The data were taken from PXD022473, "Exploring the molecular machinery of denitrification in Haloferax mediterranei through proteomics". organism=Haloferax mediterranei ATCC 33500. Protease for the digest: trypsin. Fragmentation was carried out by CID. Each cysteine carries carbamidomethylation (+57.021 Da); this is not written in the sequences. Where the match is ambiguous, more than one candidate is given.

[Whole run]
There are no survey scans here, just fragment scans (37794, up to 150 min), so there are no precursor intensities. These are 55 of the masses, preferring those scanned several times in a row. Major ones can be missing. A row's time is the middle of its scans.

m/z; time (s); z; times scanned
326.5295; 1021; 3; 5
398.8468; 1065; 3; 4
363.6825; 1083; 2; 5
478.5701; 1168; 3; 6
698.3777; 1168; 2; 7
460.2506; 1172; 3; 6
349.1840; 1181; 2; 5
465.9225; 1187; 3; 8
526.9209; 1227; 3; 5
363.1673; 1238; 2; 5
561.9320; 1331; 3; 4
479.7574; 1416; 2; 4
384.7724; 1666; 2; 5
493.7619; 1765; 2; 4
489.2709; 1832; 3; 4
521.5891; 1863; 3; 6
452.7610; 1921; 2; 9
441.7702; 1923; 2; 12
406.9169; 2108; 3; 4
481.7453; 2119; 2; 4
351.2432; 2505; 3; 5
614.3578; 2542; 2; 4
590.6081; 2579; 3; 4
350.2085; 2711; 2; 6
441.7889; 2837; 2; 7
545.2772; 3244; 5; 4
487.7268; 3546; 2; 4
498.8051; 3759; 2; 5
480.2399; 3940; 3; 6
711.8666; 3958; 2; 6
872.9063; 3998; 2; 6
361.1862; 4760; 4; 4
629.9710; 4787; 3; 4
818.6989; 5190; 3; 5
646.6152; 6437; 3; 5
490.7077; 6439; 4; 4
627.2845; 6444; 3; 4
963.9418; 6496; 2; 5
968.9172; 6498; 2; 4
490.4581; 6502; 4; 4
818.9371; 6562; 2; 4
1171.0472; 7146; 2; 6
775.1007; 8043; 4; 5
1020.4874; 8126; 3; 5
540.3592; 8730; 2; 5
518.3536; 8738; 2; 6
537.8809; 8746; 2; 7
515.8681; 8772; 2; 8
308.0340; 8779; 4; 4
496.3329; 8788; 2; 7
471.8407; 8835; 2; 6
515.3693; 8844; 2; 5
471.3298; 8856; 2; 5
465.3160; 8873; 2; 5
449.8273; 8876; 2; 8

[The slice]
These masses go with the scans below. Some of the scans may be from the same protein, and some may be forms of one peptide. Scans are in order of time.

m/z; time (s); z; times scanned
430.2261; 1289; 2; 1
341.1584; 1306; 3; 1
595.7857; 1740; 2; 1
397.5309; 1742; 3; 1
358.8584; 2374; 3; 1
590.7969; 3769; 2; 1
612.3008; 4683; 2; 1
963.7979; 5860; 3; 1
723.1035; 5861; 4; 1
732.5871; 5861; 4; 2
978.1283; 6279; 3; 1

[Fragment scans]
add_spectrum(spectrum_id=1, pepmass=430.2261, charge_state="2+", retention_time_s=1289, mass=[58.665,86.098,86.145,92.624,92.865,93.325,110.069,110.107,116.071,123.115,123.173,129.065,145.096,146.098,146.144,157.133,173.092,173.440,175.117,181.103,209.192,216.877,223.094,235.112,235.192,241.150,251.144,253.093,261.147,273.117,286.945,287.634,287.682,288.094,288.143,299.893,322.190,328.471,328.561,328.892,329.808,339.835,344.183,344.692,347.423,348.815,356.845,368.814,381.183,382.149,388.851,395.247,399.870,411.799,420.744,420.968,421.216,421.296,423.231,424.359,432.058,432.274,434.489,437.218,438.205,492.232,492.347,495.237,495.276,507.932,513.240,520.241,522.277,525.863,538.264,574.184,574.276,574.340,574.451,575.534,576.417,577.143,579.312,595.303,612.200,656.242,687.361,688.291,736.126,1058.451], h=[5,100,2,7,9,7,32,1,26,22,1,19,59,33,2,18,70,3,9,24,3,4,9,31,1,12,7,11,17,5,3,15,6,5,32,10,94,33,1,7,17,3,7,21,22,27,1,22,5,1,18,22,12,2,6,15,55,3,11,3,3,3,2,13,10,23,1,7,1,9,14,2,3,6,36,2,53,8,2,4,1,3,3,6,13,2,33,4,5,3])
Annotated peaks: 175.117 y1; 322.190 y2; 437.218 y3; 574.276 y4; 687.361 y5; 344.183 y5^2; 173.092 b2; 423.231 b4; 538.264 b5; 520.241 b5-H2O; 145.096 a2; 421.216 parent-H2O^2; 253.093 int HD; 86.098 imm L/I; 110.069 imm H
Sequence: TAIHDFR
Estimated probability: 98%
Protein: DJ-1/PfpI family protein (pfpI, I3R4A3)

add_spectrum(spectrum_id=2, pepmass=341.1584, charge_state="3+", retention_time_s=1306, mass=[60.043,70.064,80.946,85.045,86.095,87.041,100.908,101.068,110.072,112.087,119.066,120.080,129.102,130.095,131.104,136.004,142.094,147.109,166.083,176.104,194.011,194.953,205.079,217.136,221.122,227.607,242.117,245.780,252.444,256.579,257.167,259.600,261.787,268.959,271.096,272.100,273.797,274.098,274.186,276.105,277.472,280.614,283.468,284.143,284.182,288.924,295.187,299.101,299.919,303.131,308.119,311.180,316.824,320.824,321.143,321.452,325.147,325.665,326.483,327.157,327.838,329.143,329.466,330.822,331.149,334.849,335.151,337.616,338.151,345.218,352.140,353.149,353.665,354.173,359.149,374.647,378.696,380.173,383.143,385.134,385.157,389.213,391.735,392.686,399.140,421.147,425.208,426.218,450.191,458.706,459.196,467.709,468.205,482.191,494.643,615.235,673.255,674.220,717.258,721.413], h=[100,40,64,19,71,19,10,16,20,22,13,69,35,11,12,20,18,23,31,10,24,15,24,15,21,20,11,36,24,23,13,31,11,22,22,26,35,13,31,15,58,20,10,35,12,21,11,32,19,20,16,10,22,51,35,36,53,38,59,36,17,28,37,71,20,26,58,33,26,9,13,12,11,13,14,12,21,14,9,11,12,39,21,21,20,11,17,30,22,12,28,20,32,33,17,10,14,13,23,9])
Annotated peaks: 274.186 y2; 389.213 y3; 467.709 y7^2; 385.134 b3; 378.696 y6-H2O^2; 458.706 y7-H2O^2; 459.196 y7-NH3^2; 615.235 b5-H2O; 308.119 b5-H2O^2; 60.043 a1; 335.151 parent-H2O^3; 110.072 imm H; 112.087 imm R-NH3; 120.080 imm F
Sequence: SCHTFDVR
Estimated probability: 80%
Other possibilities: something unlisted, 20%
Protein: Hydrolase (mhpC, I3R833), if the peptide is right

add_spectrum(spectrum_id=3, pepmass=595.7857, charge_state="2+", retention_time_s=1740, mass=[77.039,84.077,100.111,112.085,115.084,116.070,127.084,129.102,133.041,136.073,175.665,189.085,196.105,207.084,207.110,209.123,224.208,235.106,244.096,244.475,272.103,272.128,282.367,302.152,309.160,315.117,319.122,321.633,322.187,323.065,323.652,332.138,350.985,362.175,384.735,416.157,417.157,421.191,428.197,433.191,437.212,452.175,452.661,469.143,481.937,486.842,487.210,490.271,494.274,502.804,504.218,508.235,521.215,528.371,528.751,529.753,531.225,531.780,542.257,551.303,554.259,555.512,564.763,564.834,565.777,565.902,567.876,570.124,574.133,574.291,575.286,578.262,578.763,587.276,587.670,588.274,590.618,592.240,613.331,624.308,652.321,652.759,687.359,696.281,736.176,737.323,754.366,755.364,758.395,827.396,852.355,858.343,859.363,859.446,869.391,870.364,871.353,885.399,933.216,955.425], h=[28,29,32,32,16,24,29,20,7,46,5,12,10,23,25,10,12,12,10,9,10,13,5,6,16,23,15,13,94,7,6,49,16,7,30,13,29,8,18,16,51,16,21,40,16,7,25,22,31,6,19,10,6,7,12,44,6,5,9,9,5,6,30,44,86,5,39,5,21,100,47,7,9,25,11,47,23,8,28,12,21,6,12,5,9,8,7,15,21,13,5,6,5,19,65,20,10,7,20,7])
Against scan 1, this peptide measures about 331.12 Da heavier. Shared peaks include that scan's y2, y3 and y5. Shifted by that mass: that scan's b2 to 504.218 (b4 here), b4 to 754.366 (b6 here), b5 to 869.391 (b7 here).
Annotated peaks: 322.187 y2; 437.212 y3; 687.359 y5; 758.395 y6; 859.446 y7; 494.274 y8^2; 332.138 b2; 433.191 b3; 504.218 b4; 309.160 b5^2; 754.366 b6; 869.391 b7; 315.117 b2-NH3; 416.157 b3-NH3; 852.355 b7-NH3; 587.276 parent-NH3^2
Sequence: (carb)-CKTAIHDFR
Estimated probability: 65%
Other possibilities: CK(carb)TAIHDFR, 25%
Localization is not certain.
Protein: DJ-1/PfpI family protein (pfpI, I3R4A3)

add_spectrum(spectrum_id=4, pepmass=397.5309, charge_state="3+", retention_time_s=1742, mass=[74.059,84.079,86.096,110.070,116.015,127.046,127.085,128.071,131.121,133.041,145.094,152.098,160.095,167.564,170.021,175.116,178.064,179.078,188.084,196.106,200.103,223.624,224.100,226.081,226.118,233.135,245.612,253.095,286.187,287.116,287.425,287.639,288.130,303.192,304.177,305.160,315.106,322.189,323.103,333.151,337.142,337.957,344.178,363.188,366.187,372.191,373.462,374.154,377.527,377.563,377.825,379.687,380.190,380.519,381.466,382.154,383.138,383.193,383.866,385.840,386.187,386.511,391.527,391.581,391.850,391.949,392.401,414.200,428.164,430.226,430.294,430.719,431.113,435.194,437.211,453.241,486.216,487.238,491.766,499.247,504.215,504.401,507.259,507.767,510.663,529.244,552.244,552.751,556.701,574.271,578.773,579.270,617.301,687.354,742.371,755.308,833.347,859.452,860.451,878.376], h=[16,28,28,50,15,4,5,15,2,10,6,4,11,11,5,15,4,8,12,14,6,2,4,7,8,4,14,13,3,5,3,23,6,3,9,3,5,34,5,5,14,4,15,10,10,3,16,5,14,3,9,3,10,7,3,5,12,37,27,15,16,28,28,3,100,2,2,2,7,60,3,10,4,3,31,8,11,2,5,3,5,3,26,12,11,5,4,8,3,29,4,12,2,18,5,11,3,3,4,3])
Relative to scan 1, the neutral mass is about 331.13 Da heavier. The peaks in common include scan 1's y1, y2, y3, y4, y5 and y5^2. Shifted by that mass: scan 1's b2 to 504.215 (b4 here).
Annotated peaks: 175.116 y1; 322.189 y2; 437.211 y3; 574.271 y4; 287.639 y4^2; 687.354 y5; 344.178 y5^2; 859.452 y7; 430.226 y7^2; 504.215 b4; 617.301 b5; 435.194 b7^2; 304.177 y2-H2O; 305.160 y2-NH3; 507.259 y8-NH3^2; 315.106 b2-NH3; 486.216 b4-H2O; 133.041 a1; 391.527 parent-H2O^3; 391.850 parent-NH3^3; 74.059 imm T; 86.096 imm L/I; 110.070 imm H
Sequence: CK(carb)TAIHDFR
Estimated probability: 85%
Other possibilities: something unlisted, 15%
Protein: DJ-1/PfpI family protein (pfpI, I3R4A3)

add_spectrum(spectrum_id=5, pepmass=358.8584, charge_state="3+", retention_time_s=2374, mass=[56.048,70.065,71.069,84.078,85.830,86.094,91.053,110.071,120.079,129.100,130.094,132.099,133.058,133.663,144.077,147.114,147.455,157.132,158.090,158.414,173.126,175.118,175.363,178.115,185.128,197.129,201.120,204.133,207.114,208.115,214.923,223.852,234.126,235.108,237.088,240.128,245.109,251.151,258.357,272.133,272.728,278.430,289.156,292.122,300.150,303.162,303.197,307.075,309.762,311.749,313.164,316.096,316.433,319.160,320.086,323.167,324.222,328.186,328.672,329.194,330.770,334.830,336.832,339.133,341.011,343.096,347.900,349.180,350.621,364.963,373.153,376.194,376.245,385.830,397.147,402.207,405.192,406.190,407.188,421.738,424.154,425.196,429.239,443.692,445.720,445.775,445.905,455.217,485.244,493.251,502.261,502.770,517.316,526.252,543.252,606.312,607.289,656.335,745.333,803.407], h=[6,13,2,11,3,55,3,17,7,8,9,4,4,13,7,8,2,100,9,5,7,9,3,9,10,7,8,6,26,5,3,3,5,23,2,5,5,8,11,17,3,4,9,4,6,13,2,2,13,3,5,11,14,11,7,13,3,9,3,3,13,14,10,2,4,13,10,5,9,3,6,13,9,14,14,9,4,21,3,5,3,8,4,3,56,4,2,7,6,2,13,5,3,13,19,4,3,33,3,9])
Annotated peaks: 147.114 y1; 319.160 y3; 406.190 y4; 543.252 y5; 272.133 y5^2; 656.335 y6; 328.672 y6^2; 803.407 y7; 402.207 y7^2; 445.720 y8^2; 502.261 y9^2; 185.128 b2; 245.109 y2-NH3; 493.251 y9-H2O^2; 157.132 a2; 207.114 int SF-CO; 235.108 int SF; 251.151 int LH; 397.147 int HSGD; 86.094 imm L/I; 110.071 imm H; 120.079 imm F
Sequence: AISFLHSGDK
Estimated probability: 99%
Protein: Hydrolase (mhpC, I3R833)

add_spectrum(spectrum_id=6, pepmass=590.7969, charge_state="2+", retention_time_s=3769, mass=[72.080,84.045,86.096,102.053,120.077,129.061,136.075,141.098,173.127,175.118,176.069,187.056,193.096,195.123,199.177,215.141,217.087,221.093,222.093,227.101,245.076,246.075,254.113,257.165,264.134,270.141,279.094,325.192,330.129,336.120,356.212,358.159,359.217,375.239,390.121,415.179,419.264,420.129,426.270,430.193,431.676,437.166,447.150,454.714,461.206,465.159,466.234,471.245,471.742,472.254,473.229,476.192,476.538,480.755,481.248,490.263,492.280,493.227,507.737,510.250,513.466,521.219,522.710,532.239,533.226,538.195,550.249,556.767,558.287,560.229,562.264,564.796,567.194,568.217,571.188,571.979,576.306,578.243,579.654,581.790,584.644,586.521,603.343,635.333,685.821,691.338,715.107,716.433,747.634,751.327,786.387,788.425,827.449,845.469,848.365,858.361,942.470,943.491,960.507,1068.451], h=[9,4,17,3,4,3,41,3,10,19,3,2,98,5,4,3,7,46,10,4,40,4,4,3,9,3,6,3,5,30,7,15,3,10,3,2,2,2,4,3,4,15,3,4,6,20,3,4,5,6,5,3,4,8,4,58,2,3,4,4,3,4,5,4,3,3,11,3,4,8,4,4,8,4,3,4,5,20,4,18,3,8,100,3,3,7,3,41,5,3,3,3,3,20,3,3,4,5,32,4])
Annotated peaks: 175.118 y1; 375.239 y3; 490.263 y4; 603.343 y5; 716.433 y6; 845.469 y7; 960.507 y8; 480.755 y8^2; 221.093 b2; 336.120 b3; 465.159 b4; 578.243 b5; 691.338 b6; 257.165 y2-NH3; 472.254 y4-H2O; 473.229 y4-NH3; 827.449 y7-H2O; 943.491 y8-NH3; 471.742 y8-H2O^2; 447.150 b4-H2O; 560.229 b5-H2O; 193.096 a2; 437.166 a4; 550.249 a5; 581.790 parent-H2O^2; 245.076 int DE; 471.245 int DELL; 72.080 imm V; 84.045 imm E-H2O; 86.096 imm L/I; 136.075 imm Y
Sequence: GYDELLDTVR
Estimated probability: 99%
Protein: DJ-1/PfpI family protein (pfpI, I3R4A3)

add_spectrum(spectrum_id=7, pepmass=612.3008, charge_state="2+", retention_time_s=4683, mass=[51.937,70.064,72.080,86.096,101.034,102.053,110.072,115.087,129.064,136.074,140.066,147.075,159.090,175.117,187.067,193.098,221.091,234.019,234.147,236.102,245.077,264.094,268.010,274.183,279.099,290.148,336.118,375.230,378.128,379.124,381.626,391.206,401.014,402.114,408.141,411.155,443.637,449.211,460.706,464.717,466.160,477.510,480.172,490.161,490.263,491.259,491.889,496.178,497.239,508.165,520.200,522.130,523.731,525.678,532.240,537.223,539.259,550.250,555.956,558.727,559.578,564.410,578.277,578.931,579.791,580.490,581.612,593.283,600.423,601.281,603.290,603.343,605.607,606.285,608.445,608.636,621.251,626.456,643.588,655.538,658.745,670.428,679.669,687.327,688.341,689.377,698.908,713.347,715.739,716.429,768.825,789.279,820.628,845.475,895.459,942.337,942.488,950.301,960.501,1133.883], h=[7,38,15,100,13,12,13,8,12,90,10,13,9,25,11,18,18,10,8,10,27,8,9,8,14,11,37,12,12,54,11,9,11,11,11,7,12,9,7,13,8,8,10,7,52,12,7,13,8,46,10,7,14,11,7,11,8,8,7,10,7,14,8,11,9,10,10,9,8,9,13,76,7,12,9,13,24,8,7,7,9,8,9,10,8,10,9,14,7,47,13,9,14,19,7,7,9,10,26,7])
Compared with scan 6, the neutral mass is about 43.01 Da heavier. The peaks in common include that scan's y1, y3, y4, y5, y6, y7 and y8. Moved by the same mass: scan 6's b2 to 264.094, b3 to 379.124, b4 to 508.165, b5 to 621.251.
Annotated peaks: 175.117 y1; 274.183 y2; 375.230 y3; 490.263 y4; 603.343 y5; 716.429 y6; 845.475 y7; 960.501 y8; 101.034 b1; 264.094 b2; 379.124 b3; 508.165 b4; 621.251 b5; 942.488 y8-H2O; 490.161 b4-H2O; 236.102 a2; 480.172 a4; 603.290 parent-H2O^2; 245.077 int DE; 279.099 int YD; 408.141 int YDE; 72.080 imm V; 86.096 imm L/I; 136.074 imm Y
Sequence: (carb)-GYDELLDTVR
Estimated probability: 90%
Protein: DJ-1/PfpI family protein (pfpI, I3R4A3)

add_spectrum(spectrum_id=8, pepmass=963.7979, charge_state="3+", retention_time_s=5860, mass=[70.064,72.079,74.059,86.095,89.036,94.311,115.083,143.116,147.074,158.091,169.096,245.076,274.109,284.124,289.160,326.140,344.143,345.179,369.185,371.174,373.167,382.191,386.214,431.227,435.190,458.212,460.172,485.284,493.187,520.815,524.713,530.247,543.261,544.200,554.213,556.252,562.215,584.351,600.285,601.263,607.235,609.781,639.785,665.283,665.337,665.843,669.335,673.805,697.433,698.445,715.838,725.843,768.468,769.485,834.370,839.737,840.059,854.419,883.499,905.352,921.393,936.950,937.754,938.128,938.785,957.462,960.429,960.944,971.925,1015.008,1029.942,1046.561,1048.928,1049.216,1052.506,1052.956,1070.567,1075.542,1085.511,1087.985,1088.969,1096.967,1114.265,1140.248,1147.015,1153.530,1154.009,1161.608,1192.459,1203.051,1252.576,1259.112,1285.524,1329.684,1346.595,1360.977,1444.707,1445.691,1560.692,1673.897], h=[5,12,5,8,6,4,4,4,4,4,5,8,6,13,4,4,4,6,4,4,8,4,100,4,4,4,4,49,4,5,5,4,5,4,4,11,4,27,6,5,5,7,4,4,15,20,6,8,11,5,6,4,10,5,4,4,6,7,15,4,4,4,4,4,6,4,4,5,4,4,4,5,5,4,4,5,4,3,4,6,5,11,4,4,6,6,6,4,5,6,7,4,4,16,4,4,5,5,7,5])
Annotated peaks: 289.160 y3; 386.214 y4; 485.284 y5; 584.351 y6; 697.433 y7; 768.468 y8; 883.499 y9; 1046.561 y10; 1161.608 y11; 1329.684 y13; 665.337 y13^2; 1444.707 y14; 556.252 b5; 669.335 b6; 854.419 b8; 1346.595 b12; 673.805 b12^2; 1445.691 b13; 1560.692 b14; 1096.967 b20^2; 1153.530 b21^2; 1203.051 b22^2; 1252.576 b23^2; 158.091 y1-NH3; 369.185 y4-NH3; 1085.511 b10-NH3; 543.261 b10-NH3^2; 600.285 b11-H2O^2; 665.283 b12-NH3^2; 1052.956 b19-NH3^2; 1087.985 b20-H2O^2; 169.096 int PA; 245.076 int DE; 284.124 int DPA; 344.143 int DEV; 435.190 int ATFD; 562.215 int PADYD; 70.064 imm P; 72.079 imm V; 74.059 imm T; 86.095 imm L/I; 665.843 y13^2 isotope
Sequence: GHDFVLNATFDEVDPADYDALVVPGGR
Estimated probability: 99%
Protein: DJ-1/PfpI family protein (pfpI, I3R4A3)

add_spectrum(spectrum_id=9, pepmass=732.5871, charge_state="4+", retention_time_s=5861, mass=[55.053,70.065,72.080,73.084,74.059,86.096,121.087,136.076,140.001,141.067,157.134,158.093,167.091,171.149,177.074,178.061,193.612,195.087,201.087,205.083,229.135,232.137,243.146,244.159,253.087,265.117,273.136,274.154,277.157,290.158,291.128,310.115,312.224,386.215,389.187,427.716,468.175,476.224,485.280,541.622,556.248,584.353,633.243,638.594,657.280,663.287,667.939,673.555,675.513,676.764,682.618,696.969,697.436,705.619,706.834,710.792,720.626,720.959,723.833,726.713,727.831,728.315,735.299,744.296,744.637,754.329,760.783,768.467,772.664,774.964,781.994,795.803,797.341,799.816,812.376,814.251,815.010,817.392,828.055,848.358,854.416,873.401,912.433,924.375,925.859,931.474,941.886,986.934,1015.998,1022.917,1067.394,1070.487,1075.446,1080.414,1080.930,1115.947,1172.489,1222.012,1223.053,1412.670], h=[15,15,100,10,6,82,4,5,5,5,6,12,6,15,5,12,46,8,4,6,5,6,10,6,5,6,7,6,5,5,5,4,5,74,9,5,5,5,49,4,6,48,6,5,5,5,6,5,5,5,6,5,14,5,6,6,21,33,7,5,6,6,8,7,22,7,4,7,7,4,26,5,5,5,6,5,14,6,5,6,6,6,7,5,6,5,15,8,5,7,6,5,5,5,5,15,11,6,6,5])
Against scan 8, the neutral mass is about 37.95 Da heavier. Recurring here: that scan's b5, b8, y4, y5, y6, y7 and y8. Shifted by that mass, divided by the ion's charge: that scan's b20^2 to 1115.947, b21^2 to 1172.489, b22^2 to 1222.012.
Annotated peaks: 232.137 y2; 386.215 y4; 193.612 y4^2; 485.280 y5; 243.146 y5^2; 584.353 y6; 697.436 y7; 768.467 y8; 986.934 y18^2; 195.087 b2; 310.115 b3; 556.248 b5; 854.416 b8; 427.716 b8^2; 799.816 b14^2; 848.358 b15^2; 1022.917 b18^2; 1080.414 b19^2; 1115.947 b20^2; 1172.489 b21^2; 1222.012 b22^2; 158.093 y1-NH3; 177.074 b2-H2O; 167.091 a2; 728.315 parent-NH3^4; 70.065 imm P; 72.080 imm V; 74.059 imm T; 86.096 imm L/I; 136.076 imm Y; 73.084 imm V isotope
Sequence: GHDFVLNATFDEVDPADYDALVVPGGR with a calcium ion in place of two protons (+37.947 Da); the site is not settled
Estimated probability: 90%
Protein: DJ-1/PfpI family protein (pfpI, I3R4A3)

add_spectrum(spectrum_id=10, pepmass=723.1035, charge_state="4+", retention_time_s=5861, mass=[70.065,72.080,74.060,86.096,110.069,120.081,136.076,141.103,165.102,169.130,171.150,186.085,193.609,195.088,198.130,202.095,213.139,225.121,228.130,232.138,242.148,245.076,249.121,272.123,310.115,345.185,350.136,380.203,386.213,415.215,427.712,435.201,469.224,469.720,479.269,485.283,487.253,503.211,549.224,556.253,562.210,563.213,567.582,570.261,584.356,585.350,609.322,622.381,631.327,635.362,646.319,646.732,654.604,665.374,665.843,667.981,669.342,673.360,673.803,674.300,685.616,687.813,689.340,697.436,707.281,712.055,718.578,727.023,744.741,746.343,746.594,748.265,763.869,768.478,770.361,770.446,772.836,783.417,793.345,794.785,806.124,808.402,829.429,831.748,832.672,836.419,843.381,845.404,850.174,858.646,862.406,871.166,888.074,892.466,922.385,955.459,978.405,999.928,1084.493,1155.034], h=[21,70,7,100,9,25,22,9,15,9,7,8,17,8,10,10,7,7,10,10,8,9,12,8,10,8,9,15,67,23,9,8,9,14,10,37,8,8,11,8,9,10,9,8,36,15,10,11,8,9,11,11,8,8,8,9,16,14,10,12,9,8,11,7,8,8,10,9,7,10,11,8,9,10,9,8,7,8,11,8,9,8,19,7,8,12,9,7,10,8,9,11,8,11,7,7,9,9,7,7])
Same neutral mass as scan 8, in a different charge state and at about the same time. Recurring here: that scan's b5, b6, b12^2, y4, y5, y6, y7 and y8.
Annotated peaks: 232.138 y2; 386.213 y4; 193.609 y4^2; 485.283 y5; 584.356 y6; 697.436 y7; 768.478 y8; 195.088 b2; 310.115 b3; 556.253 b5; 669.342 b6; 427.712 b8^2; 955.459 b9; 673.803 b12^2; 763.869 y15-NH3^2; 836.419 b8-H2O; 469.224 b9-H2O^2; 469.720 b9-NH3^2; 245.076 int DE; 249.121 int TF; 350.136 int ADY; 70.065 imm P; 72.080 imm V; 74.060 imm T; 86.096 imm L/I; 110.069 imm H; 120.081 imm F; 136.076 imm Y; 674.300 b12^2 isotope
Sequence: GHDFVLNATFDEVDPADYDALVVPGGR
Estimated probability: 99%
Protein: DJ-1/PfpI family protein (pfpI, I3R4A3)

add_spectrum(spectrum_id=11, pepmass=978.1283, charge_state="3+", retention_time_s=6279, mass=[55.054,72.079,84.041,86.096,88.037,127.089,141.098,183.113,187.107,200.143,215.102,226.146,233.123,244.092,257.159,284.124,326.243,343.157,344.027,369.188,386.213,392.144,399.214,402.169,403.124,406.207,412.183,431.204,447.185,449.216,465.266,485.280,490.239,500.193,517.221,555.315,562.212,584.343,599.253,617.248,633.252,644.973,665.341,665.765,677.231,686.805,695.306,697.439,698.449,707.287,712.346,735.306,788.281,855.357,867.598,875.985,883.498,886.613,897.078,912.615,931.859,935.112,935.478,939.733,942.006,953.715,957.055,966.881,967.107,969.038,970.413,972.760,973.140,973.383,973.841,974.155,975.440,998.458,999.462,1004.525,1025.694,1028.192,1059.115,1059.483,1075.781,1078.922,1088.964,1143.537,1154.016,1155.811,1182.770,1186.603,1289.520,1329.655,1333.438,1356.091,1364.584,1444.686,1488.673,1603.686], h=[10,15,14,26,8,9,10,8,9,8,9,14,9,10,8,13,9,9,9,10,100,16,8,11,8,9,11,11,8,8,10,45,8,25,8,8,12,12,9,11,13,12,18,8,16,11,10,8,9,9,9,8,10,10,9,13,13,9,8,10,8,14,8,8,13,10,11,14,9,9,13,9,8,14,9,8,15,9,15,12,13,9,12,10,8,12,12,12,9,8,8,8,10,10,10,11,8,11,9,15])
Relative to scan 10, the neutral mass is about 42.98 Da heavier. Shared peaks include scan 10's y4, y5, y6 and y7. Moved by the same mass, divided by the ion's charge: that scan's b9 to 998.458, b12^2 to 695.306.
Annotated peaks: 386.213 y4; 485.280 y5; 584.343 y6; 697.439 y7; 883.498 y9; 1329.655 y13; 665.341 y13^2; 1444.686 y14; 500.193 b4; 599.253 b5; 712.346 b6; 449.216 b8^2; 998.458 b9; 695.306 b12^2; 1488.673 b13; 1603.686 b14; 369.188 y4-NH3; 686.805 b12-NH3^2; 284.124 int DPA; 392.144 int FDE; 447.185 int PADY; 562.212 int PADYD; 633.252 int PADYDA; 72.079 imm V; 86.096 imm L/I; 88.037 imm D
Sequence: (carb)-GHDFVLNATFDEVDPADYDALVVPGGR
Estimated probability: 50%
Other possibilities: something unlisted, 50%
Protein: DJ-1/PfpI family protein (pfpI, I3R4A3), if the peptide is right

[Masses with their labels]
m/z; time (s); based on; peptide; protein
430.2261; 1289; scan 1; TAIHDFR; pfpI
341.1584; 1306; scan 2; SCHTFDVR (uncertain); mhpC, if the peptide is right
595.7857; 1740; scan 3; (carb)-CKTAIHDFR (site uncertain); pfpI
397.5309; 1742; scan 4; CK(carb)TAIHDFR; pfpI
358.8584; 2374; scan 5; AISFLHSGDK; mhpC
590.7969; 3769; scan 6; GYDELLDTVR; pfpI
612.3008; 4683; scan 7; (carb)-GYDELLDTVR; pfpI
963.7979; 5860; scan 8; GHDFVLNATFDEVDPADYDALVVPGGR; pfpI
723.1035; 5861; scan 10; GHDFVLNATFDEVDPADYDALVVPGGR; pfpI
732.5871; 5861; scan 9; GHDFVLNATFDEVDPADYDALVVPGGR plus a calcium ion in place of two protons (+37.947 Da), site not determined; pfpI
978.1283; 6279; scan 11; (carb)-GHDFVLNATFDEVDPADYDALVVPGGR (uncertain); pfpI, if the peptide is right

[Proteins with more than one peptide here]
- Scans 1, 3, 4, 6, 7, 8, 9 and 10: 4 peptides of DJ-1/PfpI family protein (pfpI, I3R4A3). These scans cover residues 46-54, 64-90 and 97-106 of its 198 residues. Scan 11 may belong here too.